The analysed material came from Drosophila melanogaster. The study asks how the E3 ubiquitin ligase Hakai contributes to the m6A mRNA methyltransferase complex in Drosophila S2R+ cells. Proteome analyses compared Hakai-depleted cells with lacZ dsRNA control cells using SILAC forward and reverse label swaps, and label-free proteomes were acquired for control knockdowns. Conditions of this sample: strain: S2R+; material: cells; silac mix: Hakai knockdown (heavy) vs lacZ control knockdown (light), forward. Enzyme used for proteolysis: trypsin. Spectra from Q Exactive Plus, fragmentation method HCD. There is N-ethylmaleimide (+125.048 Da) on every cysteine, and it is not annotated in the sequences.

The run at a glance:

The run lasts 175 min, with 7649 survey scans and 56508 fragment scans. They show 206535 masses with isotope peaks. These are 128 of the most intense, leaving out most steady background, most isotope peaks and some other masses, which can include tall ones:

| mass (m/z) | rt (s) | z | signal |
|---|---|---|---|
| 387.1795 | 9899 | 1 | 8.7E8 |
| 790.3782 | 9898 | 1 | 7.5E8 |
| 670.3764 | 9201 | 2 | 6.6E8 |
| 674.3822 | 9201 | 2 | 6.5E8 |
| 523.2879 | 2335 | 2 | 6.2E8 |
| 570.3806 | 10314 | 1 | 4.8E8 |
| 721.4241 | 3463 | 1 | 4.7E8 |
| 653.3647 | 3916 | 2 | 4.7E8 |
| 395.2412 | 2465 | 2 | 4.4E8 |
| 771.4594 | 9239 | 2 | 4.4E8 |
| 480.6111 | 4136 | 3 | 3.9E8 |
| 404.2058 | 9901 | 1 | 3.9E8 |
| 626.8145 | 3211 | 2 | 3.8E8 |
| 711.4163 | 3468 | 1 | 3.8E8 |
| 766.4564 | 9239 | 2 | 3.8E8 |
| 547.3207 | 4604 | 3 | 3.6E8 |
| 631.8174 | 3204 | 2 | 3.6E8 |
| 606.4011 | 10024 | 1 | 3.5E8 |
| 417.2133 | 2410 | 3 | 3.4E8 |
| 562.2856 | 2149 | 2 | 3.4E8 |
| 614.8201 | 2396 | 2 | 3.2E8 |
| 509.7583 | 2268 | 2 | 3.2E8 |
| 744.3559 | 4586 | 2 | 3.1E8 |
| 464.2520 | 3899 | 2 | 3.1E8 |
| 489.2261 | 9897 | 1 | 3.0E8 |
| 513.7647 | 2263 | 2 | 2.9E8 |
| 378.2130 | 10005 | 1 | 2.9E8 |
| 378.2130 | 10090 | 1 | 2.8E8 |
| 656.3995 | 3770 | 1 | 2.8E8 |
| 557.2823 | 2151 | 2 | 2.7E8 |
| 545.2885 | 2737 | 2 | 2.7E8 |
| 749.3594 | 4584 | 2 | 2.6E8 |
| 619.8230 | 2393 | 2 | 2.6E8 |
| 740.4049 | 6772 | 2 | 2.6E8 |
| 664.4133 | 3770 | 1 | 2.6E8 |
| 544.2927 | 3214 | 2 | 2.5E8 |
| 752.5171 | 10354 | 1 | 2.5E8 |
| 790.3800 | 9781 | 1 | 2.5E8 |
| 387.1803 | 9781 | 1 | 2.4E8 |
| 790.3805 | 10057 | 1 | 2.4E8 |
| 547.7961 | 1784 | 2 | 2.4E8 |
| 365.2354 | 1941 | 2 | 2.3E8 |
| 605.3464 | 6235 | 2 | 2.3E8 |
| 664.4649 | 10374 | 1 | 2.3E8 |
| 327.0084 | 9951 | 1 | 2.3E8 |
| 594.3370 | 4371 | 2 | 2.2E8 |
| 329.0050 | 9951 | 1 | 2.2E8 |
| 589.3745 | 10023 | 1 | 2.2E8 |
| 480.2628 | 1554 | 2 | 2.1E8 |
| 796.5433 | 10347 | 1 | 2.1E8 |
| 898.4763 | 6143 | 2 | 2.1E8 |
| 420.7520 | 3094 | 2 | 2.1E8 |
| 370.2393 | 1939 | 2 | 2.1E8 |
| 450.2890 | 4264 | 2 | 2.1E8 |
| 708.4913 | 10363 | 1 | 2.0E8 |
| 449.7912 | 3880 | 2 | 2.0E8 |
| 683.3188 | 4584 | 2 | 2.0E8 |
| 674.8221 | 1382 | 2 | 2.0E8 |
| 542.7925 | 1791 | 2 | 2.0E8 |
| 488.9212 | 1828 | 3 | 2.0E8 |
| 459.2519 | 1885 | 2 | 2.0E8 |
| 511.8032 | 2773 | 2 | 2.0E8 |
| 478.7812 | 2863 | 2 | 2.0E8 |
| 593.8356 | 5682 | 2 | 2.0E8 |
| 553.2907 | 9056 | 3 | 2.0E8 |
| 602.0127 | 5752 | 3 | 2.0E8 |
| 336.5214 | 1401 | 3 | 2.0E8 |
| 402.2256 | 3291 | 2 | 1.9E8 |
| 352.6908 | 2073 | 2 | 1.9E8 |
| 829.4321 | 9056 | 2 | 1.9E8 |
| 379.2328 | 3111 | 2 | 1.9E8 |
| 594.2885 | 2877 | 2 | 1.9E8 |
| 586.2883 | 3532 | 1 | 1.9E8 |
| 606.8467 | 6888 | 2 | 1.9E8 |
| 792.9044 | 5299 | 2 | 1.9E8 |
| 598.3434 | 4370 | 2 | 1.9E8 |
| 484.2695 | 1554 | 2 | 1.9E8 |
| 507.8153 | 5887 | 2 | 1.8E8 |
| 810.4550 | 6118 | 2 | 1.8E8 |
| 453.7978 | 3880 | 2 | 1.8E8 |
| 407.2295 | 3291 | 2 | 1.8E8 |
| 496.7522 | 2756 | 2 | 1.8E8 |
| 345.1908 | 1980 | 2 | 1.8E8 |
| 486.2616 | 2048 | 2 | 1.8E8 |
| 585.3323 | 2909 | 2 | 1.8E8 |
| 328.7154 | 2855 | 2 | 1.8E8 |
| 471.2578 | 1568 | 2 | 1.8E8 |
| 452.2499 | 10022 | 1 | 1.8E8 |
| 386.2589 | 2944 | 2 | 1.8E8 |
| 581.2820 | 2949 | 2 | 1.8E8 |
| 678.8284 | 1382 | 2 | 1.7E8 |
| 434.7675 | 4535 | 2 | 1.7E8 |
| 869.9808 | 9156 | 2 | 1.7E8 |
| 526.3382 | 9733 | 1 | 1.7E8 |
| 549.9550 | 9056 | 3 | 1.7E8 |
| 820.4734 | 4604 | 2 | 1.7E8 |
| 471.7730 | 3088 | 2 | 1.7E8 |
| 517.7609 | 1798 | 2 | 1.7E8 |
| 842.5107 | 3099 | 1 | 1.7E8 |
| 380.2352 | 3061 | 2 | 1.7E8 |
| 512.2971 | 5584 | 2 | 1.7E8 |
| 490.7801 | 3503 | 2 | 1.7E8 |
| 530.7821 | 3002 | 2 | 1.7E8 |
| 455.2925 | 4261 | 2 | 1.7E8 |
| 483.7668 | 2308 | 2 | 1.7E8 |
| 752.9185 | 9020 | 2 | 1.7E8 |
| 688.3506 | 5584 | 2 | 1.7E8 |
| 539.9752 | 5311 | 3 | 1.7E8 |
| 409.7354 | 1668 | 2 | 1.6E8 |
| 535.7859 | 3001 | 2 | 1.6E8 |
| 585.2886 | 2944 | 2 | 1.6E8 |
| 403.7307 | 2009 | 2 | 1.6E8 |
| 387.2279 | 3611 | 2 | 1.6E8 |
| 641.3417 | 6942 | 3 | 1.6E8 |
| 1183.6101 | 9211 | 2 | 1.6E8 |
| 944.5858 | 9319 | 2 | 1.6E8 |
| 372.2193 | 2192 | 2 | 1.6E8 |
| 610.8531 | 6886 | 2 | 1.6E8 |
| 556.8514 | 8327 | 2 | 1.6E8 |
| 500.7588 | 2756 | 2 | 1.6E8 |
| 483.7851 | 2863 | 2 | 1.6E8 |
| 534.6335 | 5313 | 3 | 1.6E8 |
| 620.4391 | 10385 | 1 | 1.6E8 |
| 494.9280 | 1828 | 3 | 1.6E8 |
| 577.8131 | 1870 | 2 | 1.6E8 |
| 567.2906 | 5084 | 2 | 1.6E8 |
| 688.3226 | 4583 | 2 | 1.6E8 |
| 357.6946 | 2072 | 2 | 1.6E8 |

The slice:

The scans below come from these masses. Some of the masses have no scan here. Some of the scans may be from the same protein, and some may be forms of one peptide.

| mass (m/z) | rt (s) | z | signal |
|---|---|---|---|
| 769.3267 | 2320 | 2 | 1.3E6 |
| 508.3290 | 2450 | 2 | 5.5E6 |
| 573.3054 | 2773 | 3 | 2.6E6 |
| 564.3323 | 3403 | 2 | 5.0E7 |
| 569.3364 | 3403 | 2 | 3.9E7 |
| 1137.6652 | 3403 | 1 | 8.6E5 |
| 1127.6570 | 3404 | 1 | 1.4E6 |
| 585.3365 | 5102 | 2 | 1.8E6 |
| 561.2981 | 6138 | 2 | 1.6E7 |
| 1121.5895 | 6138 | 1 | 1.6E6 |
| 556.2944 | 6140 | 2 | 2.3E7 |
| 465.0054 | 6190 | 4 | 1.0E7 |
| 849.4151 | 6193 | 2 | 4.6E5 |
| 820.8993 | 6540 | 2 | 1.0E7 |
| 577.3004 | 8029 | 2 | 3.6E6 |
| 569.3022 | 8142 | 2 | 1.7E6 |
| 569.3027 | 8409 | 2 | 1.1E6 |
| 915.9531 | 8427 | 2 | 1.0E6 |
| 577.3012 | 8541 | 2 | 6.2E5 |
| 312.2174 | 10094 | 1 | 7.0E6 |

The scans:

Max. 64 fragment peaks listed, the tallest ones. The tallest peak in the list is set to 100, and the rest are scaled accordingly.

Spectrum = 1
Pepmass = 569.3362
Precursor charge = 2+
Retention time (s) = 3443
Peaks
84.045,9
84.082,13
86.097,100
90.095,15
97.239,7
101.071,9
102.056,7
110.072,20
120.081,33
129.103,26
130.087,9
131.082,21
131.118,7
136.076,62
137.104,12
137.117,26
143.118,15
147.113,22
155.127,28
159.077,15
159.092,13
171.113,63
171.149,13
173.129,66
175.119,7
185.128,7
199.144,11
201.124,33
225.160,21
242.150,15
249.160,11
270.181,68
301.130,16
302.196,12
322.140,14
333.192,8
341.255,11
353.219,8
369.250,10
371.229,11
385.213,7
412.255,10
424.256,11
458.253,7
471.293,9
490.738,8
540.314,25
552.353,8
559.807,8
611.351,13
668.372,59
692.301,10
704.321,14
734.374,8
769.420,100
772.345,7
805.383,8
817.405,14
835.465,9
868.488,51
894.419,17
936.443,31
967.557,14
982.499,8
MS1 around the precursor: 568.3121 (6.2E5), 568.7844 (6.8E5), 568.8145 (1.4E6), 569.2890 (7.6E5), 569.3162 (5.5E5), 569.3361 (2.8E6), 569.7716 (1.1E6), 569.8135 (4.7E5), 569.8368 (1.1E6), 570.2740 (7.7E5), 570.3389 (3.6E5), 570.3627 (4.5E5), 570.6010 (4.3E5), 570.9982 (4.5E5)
Match: VAVVTGAGAGLGR[Label:13C(6)15N(4)] 99%
Peak assignments: [(185.13, "y1"), (242.15, "y2"), (412.26, "y4"), (540.31, "y6"), (611.35, "y7"), (668.37, "y8"), (769.42, "y9"), (385.21, "y9++"), (868.49, "y10"), (967.56, "y11"), (171.11, "b2"), (270.18, "b3"), (369.25, "b4"), (143.12, "a2"), (341.26, "a4"), (131.08, "TG-CO internal"), (159.08, "TG internal"), (171.15, "VV-CO internal"), (173.13, "VT-CO internal"), (199.14, "VV internal"), (201.12, "VT internal"), (371.23, "AVVT internal"), (86.10, "Imm-L/I")]

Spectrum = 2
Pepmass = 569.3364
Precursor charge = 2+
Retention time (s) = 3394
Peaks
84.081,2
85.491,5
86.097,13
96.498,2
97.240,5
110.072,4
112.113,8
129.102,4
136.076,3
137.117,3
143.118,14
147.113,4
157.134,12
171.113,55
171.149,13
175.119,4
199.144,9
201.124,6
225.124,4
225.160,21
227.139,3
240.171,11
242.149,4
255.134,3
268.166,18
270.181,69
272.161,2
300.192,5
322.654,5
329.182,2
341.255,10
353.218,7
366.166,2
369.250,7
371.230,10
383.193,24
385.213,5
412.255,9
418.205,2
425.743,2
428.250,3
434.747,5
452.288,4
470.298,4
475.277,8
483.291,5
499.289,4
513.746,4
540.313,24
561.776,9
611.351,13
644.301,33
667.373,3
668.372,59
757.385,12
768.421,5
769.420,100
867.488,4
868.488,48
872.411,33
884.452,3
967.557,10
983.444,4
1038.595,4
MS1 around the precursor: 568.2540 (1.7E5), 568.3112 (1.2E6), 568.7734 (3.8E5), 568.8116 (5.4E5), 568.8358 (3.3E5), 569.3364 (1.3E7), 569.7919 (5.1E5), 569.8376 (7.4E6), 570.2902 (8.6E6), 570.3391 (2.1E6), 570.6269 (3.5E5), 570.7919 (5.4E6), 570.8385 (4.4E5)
Same precursor as scan 1. Recurring here: that scan's y4, y6, y7, y8, y9, y9++, y10 and y11.
Match: VAVVTGAGAGLGR[Label:13C(6)15N(4)] 99%
Peak assignments: [(242.15, "y2"), (412.26, "y4"), (483.29, "y5"), (540.31, "y6"), (611.35, "y7"), (668.37, "y8"), (769.42, "y9"), (385.21, "y9++"), (868.49, "y10"), (434.75, "y10++"), (967.56, "y11"), (1038.60, "y12"), (171.11, "b2"), (270.18, "b3"), (369.25, "b4"), (470.30, "b5"), (225.12, "y2-NH3"), (425.74, "y10-H2O++"), (475.28, "y11-H2O++"), (452.29, "b5-H2O"), (143.12, "a2"), (341.26, "a4"), (171.15, "VV-CO internal"), (199.14, "VV internal"), (201.12, "VT internal"), (300.19, "VVT internal"), (329.18, "VTGA internal"), (371.23, "AVVT internal"), (86.10, "Imm-L/I")]

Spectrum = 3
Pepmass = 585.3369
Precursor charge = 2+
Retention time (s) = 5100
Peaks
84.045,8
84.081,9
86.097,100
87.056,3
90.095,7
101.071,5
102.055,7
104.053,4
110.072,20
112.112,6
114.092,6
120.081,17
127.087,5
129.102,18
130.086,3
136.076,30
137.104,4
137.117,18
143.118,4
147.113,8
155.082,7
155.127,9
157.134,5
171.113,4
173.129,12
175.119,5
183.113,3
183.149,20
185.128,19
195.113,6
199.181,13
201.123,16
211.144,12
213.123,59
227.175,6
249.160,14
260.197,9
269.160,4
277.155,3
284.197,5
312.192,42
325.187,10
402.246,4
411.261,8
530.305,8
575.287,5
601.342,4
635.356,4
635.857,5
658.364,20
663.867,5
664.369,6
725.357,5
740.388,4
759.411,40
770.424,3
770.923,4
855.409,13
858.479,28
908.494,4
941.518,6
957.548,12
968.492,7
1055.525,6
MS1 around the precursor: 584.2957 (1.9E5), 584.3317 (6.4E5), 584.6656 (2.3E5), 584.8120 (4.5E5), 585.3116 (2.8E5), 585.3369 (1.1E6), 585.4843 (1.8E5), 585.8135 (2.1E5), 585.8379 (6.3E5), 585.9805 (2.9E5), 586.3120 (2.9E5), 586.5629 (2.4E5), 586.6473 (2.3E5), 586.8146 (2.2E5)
Match: [Acetyl]-VAVVTGAGAGLGR 85%
Peak assignments: [(175.12, "y1"), (402.25, "y4"), (530.31, "y6"), (601.34, "y7"), (658.36, "y8"), (759.41, "y9"), (858.48, "y10"), (957.55, "y11"), (213.12, "b2"), (312.19, "b3"), (411.26, "b4"), (195.11, "b2-H2O"), (114.09, "a1"), (185.13, "a2"), (284.20, "a3"), (143.12, "AV-CO internal"), (171.11, "AV internal"), (173.13, "VT-CO internal"), (183.11, "VT-H2O internal"), (201.12, "VT internal"), (86.10, "Imm-L/I")]

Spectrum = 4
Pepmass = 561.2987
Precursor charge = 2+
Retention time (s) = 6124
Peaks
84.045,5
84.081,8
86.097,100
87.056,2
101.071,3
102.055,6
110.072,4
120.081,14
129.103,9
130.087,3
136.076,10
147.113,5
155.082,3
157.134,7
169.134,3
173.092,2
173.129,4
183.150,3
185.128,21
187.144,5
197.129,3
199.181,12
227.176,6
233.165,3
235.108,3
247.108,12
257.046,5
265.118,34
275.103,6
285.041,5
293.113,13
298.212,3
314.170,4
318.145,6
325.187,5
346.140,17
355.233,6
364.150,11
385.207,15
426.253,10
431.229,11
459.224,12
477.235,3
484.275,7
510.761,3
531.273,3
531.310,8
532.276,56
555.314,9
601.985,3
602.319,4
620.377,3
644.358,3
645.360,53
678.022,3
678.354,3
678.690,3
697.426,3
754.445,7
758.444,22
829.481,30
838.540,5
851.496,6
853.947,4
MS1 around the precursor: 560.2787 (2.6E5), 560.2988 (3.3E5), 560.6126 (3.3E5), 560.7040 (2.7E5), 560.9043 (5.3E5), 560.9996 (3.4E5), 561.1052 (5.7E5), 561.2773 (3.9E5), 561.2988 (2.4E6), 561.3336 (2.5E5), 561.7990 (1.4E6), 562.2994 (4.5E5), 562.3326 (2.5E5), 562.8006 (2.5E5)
Match: EYALLFAER[Label:13C(6)15N(4)] 99%
Peak assignments: [(185.13, "y1"), (314.17, "y2"), (385.21, "y3"), (532.28, "y4"), (645.36, "y5"), (758.44, "y6"), (829.48, "y7"), (293.11, "b2"), (364.15, "b3"), (477.24, "b4"), (275.10, "b2-H2O"), (346.14, "b3-H2O"), (459.22, "b4-H2O"), (102.06, "a1"), (265.12, "a2"), (199.18, "LL-CO internal"), (227.18, "LL internal"), (235.11, "YA internal"), (298.21, "ALL internal"), (84.05, "Imm-E-H2O"), (86.10, "Imm-L/I"), (120.08, "Imm-F"), (136.08, "Imm-Y")]

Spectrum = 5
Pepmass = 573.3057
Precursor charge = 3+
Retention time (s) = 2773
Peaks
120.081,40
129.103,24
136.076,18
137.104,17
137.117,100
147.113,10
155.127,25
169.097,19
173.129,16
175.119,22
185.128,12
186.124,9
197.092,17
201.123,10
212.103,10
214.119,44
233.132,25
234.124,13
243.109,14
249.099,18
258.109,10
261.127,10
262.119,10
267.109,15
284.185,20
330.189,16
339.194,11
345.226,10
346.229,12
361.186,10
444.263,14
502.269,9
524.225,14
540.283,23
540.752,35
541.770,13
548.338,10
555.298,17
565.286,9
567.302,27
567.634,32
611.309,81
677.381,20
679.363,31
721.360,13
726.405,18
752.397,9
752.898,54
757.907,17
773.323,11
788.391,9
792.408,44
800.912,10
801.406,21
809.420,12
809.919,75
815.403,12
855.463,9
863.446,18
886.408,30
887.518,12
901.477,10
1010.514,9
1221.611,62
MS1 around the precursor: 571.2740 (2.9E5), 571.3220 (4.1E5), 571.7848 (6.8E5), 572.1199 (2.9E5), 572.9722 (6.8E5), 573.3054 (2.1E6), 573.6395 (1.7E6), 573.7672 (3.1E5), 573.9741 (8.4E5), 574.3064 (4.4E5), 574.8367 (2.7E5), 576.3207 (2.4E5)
Match: VNFK[Label:13C(6)15N(2)]PNFADEK[Label:13C(6)15N(2)]QEK[Label:13C(6)15N(2)] 99%
Peak assignments: [(155.13, "y1"), (548.34, "y4"), (677.38, "y5"), (339.19, "y5++"), (792.41, "y6"), (863.45, "y7"), (1010.51, "y8"), (1221.61, "y10"), (611.31, "y10++"), (679.36, "y11++"), (752.90, "y12++"), (502.27, "y12+++"), (809.92, "y13++"), (540.28, "y13+++"), (214.12, "b2"), (361.19, "b3"), (855.46, "b7"), (137.12, "y1-H2O"), (330.19, "y5-H2O++"), (800.91, "y13-H2O++"), (801.41, "y13-NH3++"), (197.09, "b2-NH3"), (186.12, "a2"), (567.30, "prec-H2O+++"), (567.63, "prec-NH3+++"), (212.10, "PN internal"), (234.12, "NF-CO internal"), (258.11, "QE internal"), (262.12, "NF internal"), (284.19, "FK[Label:13C(6)15N(2)] internal"), (120.08, "Imm-F")]

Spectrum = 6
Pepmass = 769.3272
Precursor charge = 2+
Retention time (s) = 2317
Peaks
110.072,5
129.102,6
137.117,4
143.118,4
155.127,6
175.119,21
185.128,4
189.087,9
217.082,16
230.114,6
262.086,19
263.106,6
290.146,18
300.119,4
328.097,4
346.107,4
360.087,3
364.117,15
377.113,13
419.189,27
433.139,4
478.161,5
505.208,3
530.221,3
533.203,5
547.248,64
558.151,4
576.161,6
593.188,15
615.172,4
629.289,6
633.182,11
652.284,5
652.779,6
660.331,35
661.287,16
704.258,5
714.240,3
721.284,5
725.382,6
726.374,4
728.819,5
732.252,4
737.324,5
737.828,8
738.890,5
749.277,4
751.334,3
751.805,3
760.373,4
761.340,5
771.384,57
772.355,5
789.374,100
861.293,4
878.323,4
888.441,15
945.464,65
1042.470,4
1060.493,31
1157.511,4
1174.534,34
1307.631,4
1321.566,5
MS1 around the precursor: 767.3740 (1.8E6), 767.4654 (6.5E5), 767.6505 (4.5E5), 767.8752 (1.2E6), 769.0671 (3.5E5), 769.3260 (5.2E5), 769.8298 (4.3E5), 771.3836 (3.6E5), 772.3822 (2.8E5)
Match: SEM[Oxidation]NDGVEIQEDR 99%
Peak assignments: [(175.12, "y1"), (290.15, "y2"), (419.19, "y3"), (547.25, "y4"), (660.33, "y5"), (789.37, "y6"), (888.44, "y7"), (945.46, "y8"), (1060.49, "y9"), (1174.53, "y10"), (1321.57, "y11"), (661.29, "y11++"), (217.08, "b2"), (364.12, "b3"), (478.16, "b4"), (593.19, "b5"), (749.28, "b7"), (878.32, "b8"), (530.22, "y4-NH3"), (772.36, "y6-NH3"), (1157.51, "y10-NH3"), (629.29, "y11-CH4SO++"), (652.28, "y11-H2O++"), (652.78, "y11-NH3++"), (300.12, "b3-CH4SO"), (346.11, "b3-H2O"), (576.16, "b5-NH3"), (633.18, "b6-NH3"), (732.25, "b7-NH3"), (861.29, "b8-NH3"), (189.09, "a2"), (721.28, "a7"), (737.32, "prec-CH4SO++"), (262.09, "M[Oxidation]N internal"), (377.11, "M[Oxidation]ND internal"), (737.83, "prec-CH4SO++ 13C")]

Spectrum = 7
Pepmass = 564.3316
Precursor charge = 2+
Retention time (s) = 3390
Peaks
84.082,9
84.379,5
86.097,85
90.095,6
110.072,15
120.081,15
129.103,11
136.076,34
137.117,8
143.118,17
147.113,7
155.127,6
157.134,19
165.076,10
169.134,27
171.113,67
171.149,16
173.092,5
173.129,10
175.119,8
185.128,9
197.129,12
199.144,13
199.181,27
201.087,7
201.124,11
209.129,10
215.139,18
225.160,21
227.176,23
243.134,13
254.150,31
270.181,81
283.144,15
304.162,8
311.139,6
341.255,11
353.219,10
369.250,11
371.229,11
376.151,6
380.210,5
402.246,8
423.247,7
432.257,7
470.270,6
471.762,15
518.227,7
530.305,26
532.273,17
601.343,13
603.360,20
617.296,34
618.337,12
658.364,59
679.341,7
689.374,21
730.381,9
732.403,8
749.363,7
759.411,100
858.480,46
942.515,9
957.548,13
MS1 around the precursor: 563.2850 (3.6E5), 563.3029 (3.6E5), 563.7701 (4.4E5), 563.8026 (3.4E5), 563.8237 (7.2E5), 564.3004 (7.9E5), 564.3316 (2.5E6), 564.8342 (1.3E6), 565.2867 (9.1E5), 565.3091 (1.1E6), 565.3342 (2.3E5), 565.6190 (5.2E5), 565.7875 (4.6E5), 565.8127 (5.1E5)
Against scan 1, the neutral mass is about 10.01 Da lighter. Recurring here: that scan's b2, b3 and b4. Shifted by that mass: scan 1's y1 to 175.12, y4 to 402.25, y6 to 530.31, y7 to 601.34, y8 to 658.36.
Match: VAVVTGAGAGLGR 99%
Peak assignments: [(175.12, "y1"), (402.25, "y4"), (530.31, "y6"), (601.34, "y7"), (658.36, "y8"), (759.41, "y9"), (380.21, "y9++"), (858.48, "y10"), (957.55, "y11"), (171.11, "b2"), (270.18, "b3"), (369.25, "b4"), (470.27, "y11-H2O++"), (143.12, "a2"), (341.26, "a4"), (171.15, "VV-CO internal"), (173.13, "VT-CO internal"), (199.14, "VV internal"), (201.12, "VT internal"), (371.23, "AVVT internal"), (86.10, "Imm-L/I")]

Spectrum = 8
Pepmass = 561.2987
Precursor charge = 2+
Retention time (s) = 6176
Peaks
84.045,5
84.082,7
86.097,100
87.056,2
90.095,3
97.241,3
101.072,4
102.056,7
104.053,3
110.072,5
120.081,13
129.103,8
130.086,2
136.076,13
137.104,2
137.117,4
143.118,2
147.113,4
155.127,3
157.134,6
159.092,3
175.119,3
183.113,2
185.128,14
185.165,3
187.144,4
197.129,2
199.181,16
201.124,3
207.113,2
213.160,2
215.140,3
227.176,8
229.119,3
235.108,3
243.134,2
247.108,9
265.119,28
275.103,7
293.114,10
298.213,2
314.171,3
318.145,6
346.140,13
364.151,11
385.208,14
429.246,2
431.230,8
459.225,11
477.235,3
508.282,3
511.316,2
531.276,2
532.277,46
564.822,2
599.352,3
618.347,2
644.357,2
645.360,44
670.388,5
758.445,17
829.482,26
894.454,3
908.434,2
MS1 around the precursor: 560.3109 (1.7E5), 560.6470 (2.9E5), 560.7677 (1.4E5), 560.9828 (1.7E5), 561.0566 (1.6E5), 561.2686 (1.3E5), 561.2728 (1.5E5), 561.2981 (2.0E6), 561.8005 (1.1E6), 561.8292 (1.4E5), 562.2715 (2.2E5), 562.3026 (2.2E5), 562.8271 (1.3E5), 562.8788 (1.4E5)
Same precursor as scan 4. The peaks in common include that scan's b4, y1, y2, y3, y4, y5, y6 and y7.
Match: EYALLFAER[Label:13C(6)15N(4)] 99%
Peak assignments: [(185.13, "y1"), (314.17, "y2"), (385.21, "y3"), (532.28, "y4"), (645.36, "y5"), (758.45, "y6"), (829.48, "y7"), (293.11, "b2"), (364.15, "b3"), (477.24, "b4"), (275.10, "b2-H2O"), (346.14, "b3-H2O"), (459.23, "b4-H2O"), (102.06, "a1"), (265.12, "a2"), (199.18, "LL-CO internal"), (207.11, "YA-CO internal"), (227.18, "LL internal"), (235.11, "YA internal"), (298.21, "ALL internal"), (84.05, "Imm-E-H2O"), (86.10, "Imm-L/I"), (120.08, "Imm-F"), (136.08, "Imm-Y")]

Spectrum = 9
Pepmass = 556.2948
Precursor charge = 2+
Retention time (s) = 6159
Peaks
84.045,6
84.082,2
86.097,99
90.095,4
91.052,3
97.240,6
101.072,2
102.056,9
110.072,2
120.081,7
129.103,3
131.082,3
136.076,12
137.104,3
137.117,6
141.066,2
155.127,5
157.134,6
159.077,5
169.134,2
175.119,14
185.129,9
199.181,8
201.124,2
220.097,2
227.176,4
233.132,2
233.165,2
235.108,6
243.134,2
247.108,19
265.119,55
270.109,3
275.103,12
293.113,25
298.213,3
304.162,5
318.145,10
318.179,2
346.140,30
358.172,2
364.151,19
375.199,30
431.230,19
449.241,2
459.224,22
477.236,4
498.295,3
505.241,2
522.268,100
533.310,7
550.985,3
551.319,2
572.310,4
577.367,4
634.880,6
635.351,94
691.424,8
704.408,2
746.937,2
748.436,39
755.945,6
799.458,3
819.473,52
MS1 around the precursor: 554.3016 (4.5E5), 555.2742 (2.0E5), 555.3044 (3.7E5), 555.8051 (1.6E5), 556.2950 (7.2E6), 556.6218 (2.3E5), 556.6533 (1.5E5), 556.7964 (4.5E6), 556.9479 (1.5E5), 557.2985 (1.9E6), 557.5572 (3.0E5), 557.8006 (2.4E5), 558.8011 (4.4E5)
Compared with scan 4, this peptide measures about 10.01 Da lighter. Recurring here: scan 4's b2, b3 and b4. Shifted by that mass: that scan's y1 to 175.12, y2 to 304.16, y3 to 375.20, y4 to 522.27, y5 to 635.35.
Match: EYALLFAER 99%
Peak assignments: [(175.12, "y1"), (304.16, "y2"), (375.20, "y3"), (522.27, "y4"), (635.35, "y5"), (318.18, "y5++"), (748.44, "y6"), (819.47, "y7"), (293.11, "b2"), (364.15, "b3"), (477.24, "b4"), (358.17, "y3-NH3"), (505.24, "y4-NH3"), (275.10, "b2-H2O"), (346.14, "b3-H2O"), (459.22, "b4-H2O"), (572.31, "b5-H2O"), (102.06, "a1"), (265.12, "a2"), (449.24, "a4"), (157.13, "AL-CO internal"), (185.13, "AL internal"), (199.18, "LL-CO internal"), (227.18, "LL internal"), (235.11, "YA internal"), (298.21, "ALL internal"), (84.05, "Imm-E-H2O"), (86.10, "Imm-L/I"), (120.08, "Imm-F"), (136.08, "Imm-Y")]

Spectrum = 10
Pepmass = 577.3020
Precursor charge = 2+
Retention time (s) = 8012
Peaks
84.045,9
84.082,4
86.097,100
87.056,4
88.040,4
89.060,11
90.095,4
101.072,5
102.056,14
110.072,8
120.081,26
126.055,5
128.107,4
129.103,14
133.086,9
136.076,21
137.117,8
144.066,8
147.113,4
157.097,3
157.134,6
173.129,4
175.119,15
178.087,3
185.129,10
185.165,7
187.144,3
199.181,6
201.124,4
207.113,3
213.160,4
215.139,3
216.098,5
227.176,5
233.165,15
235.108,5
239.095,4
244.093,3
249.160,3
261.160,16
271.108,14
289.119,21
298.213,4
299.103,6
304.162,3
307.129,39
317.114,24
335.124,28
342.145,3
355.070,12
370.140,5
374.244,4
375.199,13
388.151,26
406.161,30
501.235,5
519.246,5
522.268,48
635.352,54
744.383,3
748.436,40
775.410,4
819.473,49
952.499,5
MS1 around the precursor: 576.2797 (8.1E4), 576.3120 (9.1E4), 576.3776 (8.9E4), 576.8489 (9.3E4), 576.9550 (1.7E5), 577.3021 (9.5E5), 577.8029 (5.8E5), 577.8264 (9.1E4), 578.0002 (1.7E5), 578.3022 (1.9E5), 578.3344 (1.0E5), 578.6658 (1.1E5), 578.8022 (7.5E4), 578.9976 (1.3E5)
Relative to scan 9, the neutral mass is about 42.01 Da heavier. Recurring here: scan 9's y1, y2, y3, y4, y5, y6 and y7. Shifted by that mass: scan 9's b2 to 335.12, b3 to 406.16, b4 to 519.25.
Match: [Acetyl]-EYALLFAER 55%
Peak assignments: [(175.12, "y1"), (304.16, "y2"), (375.20, "y3"), (522.27, "y4"), (635.35, "y5"), (748.44, "y6"), (819.47, "y7"), (335.12, "b2"), (406.16, "b3"), (519.25, "b4"), (317.11, "b2-H2O"), (388.15, "b3-H2O"), (501.24, "b4-H2O"), (144.07, "a1"), (307.13, "a2"), (157.13, "AL-CO internal"), (185.13, "AL internal"), (199.18, "LL-CO internal"), (207.11, "YA-CO internal"), (227.18, "LL internal"), (233.17, "LF-CO internal"), (235.11, "YA internal"), (261.16, "LF internal"), (298.21, "ALL internal"), (374.24, "LLF internal"), (84.05, "Imm-E-H2O"), (86.10, "Imm-L/I"), (102.06, "Imm-E"), (120.08, "Imm-F"), (136.08, "Imm-Y")]

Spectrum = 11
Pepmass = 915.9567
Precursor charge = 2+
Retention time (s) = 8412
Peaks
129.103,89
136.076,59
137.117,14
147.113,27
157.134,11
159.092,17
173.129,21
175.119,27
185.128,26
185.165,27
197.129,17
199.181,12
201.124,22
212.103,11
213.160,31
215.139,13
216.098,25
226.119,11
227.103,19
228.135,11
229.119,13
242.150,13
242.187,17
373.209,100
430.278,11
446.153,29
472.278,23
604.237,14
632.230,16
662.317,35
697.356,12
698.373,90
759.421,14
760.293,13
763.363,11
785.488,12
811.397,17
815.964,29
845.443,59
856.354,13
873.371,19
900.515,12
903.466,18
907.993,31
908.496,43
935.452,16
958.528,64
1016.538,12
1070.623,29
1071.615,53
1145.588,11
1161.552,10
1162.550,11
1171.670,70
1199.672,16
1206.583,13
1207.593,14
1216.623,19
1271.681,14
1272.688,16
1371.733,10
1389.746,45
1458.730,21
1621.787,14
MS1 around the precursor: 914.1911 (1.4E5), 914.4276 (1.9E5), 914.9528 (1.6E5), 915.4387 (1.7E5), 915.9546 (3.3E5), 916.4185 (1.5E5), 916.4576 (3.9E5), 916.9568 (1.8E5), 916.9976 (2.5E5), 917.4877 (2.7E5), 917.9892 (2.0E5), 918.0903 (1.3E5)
Match: NTDDWQIIFPEVPEK 90%
Peak assignments: [(147.11, "y1"), (373.21, "y3"), (472.28, "y4"), (698.37, "y6"), (845.44, "y7"), (958.53, "y8"), (1071.62, "y9"), (1199.67, "y10"), (216.10, "b2"), (446.15, "b4"), (632.23, "b5"), (760.29, "b6"), (873.37, "b7"), (129.10, "y1-H2O"), (856.35, "b7-NH3"), (604.24, "a5"), (159.09, "Imm-W")]

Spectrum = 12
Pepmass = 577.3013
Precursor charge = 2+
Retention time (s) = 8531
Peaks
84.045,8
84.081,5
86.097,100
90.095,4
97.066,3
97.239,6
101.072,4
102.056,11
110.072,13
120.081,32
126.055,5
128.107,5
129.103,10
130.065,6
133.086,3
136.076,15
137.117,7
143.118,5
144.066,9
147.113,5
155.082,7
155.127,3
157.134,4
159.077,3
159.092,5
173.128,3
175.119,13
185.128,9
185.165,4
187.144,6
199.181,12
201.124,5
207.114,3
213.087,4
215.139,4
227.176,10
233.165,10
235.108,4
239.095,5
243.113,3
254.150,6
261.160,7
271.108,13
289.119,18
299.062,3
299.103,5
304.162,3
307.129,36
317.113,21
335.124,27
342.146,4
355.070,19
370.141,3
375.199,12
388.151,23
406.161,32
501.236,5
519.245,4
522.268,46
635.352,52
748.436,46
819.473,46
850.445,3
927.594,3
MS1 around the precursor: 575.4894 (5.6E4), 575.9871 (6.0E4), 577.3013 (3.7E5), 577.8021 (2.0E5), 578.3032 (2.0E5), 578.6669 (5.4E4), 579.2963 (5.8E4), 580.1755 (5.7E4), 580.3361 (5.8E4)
Against scan 9, this peptide measures about 42.01 Da heavier. The peaks in common include scan 9's y1, y2, y3, y4, y5, y6 and y7. Shifted by that mass: scan 9's b2 to 335.12, b3 to 406.16, b4 to 519.25.
Match: [Acetyl]-EYALLFAER 50%
Peak assignments: [(175.12, "y1"), (304.16, "y2"), (375.20, "y3"), (522.27, "y4"), (635.35, "y5"), (748.44, "y6"), (819.47, "y7"), (335.12, "b2"), (406.16, "b3"), (519.25, "b4"), (317.11, "b2-H2O"), (388.15, "b3-H2O"), (501.24, "b4-H2O"), (144.07, "a1"), (307.13, "a2"), (157.13, "AL-CO internal"), (185.13, "AL internal"), (199.18, "LL-CO internal"), (207.11, "YA-CO internal"), (227.18, "LL internal"), (233.17, "LF-CO internal"), (235.11, "YA internal"), (261.16, "LF internal"), (84.05, "Imm-E-H2O"), (86.10, "Imm-L/I"), (102.06, "Imm-E"), (120.08, "Imm-F"), (136.08, "Imm-Y")]

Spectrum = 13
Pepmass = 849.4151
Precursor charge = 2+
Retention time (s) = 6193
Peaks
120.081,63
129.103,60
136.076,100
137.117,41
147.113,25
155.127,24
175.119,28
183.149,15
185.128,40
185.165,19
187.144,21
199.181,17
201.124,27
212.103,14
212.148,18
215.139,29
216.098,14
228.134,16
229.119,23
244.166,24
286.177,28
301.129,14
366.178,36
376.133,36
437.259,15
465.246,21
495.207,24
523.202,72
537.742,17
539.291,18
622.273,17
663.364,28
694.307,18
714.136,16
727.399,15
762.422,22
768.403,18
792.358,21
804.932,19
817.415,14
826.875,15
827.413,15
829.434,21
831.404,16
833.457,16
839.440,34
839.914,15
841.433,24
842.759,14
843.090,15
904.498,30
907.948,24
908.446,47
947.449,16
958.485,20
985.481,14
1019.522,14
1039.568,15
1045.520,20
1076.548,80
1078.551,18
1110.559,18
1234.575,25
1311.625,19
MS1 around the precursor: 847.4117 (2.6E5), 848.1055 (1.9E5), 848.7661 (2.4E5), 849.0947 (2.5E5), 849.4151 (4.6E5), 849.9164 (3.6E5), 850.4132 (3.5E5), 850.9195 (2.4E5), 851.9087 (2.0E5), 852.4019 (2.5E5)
Match: CFFVGDAAGR[Label:13C(6)15N(4)]PETGK[Label:13C(6)15N(2)] 90%
Peak assignments: [(155.13, "y1"), (212.15, "y2"), (539.29, "y5"), (762.42, "y7"), (833.46, "y8"), (904.50, "y9"), (1019.52, "y10"), (1076.55, "y11"), (376.13, "b2"), (523.20, "b3"), (622.27, "b4"), (137.12, "y1-H2O"), (495.21, "a3"), (120.08, "Imm-F")]

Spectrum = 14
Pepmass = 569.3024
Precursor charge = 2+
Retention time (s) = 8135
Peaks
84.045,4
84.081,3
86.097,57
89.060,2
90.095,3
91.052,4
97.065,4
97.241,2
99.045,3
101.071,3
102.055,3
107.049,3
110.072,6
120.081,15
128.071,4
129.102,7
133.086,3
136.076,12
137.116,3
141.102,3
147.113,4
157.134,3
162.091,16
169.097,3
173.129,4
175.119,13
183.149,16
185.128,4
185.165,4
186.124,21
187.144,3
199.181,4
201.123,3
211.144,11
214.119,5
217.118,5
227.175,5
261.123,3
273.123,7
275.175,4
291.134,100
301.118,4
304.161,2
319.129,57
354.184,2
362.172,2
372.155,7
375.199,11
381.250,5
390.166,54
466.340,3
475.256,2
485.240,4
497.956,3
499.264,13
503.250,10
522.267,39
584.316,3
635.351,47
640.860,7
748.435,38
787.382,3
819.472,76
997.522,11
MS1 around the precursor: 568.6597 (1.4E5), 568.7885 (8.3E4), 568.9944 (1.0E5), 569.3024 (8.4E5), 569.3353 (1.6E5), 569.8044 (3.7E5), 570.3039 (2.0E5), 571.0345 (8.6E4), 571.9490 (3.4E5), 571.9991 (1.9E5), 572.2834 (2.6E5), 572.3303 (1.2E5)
Relative to scan 9, the neutral mass is about 26.02 Da heavier. The peaks in common include that scan's y1, y2, y3, y4, y5, y6 and y7. Moved by the same mass: that scan's b2 to 319.13, b3 to 390.17, b4 to 503.25.
Match: [Delta:H(2)C(2)]-EYALLFAER 80%
Peak assignments: [(175.12, "y1"), (304.16, "y2"), (375.20, "y3"), (522.27, "y4"), (635.35, "y5"), (748.44, "y6"), (819.47, "y7"), (319.13, "b2"), (390.17, "b3"), (503.25, "b4"), (301.12, "b2-H2O"), (372.16, "b3-H2O"), (485.24, "b4-H2O"), (128.07, "a1"), (291.13, "a2"), (362.17, "a3"), (475.26, "a4"), (157.13, "AL-CO internal"), (185.13, "AL internal"), (199.18, "LL-CO internal"), (227.18, "LL internal"), (84.05, "Imm-E-H2O"), (86.10, "Imm-L/I"), (102.06, "Imm-E"), (120.08, "Imm-F"), (136.08, "Imm-Y")]

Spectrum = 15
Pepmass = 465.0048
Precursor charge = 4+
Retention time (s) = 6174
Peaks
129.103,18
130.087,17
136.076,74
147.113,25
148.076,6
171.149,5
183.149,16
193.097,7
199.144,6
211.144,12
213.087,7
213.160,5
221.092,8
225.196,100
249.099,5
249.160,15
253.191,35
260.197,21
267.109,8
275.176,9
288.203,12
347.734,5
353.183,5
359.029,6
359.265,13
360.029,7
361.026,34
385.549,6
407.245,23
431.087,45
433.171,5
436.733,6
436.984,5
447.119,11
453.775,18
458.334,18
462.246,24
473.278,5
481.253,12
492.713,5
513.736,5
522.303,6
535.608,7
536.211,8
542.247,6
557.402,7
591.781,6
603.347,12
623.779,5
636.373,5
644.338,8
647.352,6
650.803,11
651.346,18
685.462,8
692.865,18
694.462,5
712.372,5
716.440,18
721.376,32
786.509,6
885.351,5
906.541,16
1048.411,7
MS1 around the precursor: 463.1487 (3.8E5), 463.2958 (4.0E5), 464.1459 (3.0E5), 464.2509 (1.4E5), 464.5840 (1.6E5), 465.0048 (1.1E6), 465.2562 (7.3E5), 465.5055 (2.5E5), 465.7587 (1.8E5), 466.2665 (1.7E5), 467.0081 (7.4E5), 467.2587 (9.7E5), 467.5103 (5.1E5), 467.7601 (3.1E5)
Match: no confident match

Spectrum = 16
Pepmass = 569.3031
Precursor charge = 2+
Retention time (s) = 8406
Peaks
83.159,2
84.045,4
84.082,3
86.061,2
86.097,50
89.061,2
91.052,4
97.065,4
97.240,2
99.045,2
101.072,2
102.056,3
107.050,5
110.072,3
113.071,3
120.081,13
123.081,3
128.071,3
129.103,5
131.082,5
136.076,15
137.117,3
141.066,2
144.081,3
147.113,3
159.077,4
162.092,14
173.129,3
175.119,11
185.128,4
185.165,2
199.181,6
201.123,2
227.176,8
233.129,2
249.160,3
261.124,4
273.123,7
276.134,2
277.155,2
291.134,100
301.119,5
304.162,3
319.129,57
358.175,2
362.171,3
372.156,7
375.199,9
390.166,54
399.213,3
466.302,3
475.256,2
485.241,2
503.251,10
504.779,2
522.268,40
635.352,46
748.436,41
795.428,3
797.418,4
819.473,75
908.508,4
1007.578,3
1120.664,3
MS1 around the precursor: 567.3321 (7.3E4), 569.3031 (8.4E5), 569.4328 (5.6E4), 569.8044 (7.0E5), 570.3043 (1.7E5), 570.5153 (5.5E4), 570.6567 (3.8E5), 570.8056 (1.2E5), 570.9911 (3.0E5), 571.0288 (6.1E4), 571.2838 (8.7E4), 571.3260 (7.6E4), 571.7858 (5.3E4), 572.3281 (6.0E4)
Compared with scan 9, this peptide measures about 26.02 Da heavier. Recurring here: that scan's y1, y2, y3, y4, y5, y6 and y7. Moved by the same mass: scan 9's b2 to 319.13, b3 to 390.17, b4 to 503.25.
Match: [Delta:H(2)C(2)]-EYALLFAER 60%
Peak assignments: [(175.12, "y1"), (304.16, "y2"), (375.20, "y3"), (522.27, "y4"), (635.35, "y5"), (748.44, "y6"), (819.47, "y7"), (319.13, "b2"), (390.17, "b3"), (503.25, "b4"), (358.18, "y3-NH3"), (301.12, "b2-H2O"), (372.16, "b3-H2O"), (485.24, "b4-H2O"), (128.07, "a1"), (291.13, "a2"), (362.17, "a3"), (475.26, "a4"), (185.13, "AL internal"), (199.18, "LL-CO internal"), (227.18, "LL internal"), (84.05, "Imm-E-H2O"), (86.10, "Imm-L/I"), (102.06, "Imm-E"), (120.08, "Imm-F"), (136.08, "Imm-Y")]

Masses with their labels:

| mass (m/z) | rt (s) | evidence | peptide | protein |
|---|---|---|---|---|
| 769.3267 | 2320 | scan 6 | SEM[Oxidation]NDGVEIQEDR | PNKP |
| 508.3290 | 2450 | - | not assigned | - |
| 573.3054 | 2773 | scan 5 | VNFK[Label:13C(6)15N(2)]PNFADEK[Label:13C(6)15N(2)]QEK[Label:13C(6)15N(2)] | PNKP |
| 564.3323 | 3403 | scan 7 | VAVVTGAGAGLGR | Mfe2 |
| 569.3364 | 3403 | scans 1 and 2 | VAVVTGAGAGLGR[Label:13C(6)15N(4)] | Mfe2 |
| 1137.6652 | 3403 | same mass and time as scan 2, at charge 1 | VAVVTGAGAGLGR[Label:13C(6)15N(4)] | Mfe2 |
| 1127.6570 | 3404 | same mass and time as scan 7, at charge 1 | VAVVTGAGAGLGR | Mfe2 |
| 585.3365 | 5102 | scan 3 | [Acetyl]-VAVVTGAGAGLGR | Mfe2 |
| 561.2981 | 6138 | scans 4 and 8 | EYALLFAER[Label:13C(6)15N(4)] | Mfe2 |
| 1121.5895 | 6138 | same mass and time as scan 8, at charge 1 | EYALLFAER[Label:13C(6)15N(4)] | Mfe2 |
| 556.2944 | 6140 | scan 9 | EYALLFAER | Mfe2 |
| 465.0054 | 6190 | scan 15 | not assigned | - |
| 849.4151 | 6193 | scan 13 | CFFVGDAAGR[Label:13C(6)15N(4)]PETGK[Label:13C(6)15N(2)] | PNKP |
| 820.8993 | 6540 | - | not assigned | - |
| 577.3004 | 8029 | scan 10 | [Acetyl]-EYALLFAER (uncertain) | Mfe2, if the peptide is right |
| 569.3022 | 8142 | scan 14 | [Delta:H(2)C(2)]-EYALLFAER (uncertain) | Mfe2, if the peptide is right |
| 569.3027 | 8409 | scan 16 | [Delta:H(2)C(2)]-EYALLFAER (uncertain) | Mfe2, if the peptide is right |
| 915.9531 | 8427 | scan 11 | NTDDWQIIFPEVPEK | PNKP |
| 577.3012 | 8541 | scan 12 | [Acetyl]-EYALLFAER (uncertain) | Mfe2, if the peptide is right |
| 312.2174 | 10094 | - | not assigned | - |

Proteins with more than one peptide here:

- Scans 1, 2, 3, 4, 7, 8 and 9: 2 peptides of Peroxisomal multifunctional enzyme type 2 (Mfe2, Q9VXJ0). These scans cover residues 14-35 of its 598 residues. Scans 10, 12, 14 and 16 may belong here too.
- Scans 5, 6, 11 and 13: 4 peptides of RE13646p (PNKP, Q8MZ20). These scans cover residues 187-201, 270-297 and 501-514 of its 523 residues.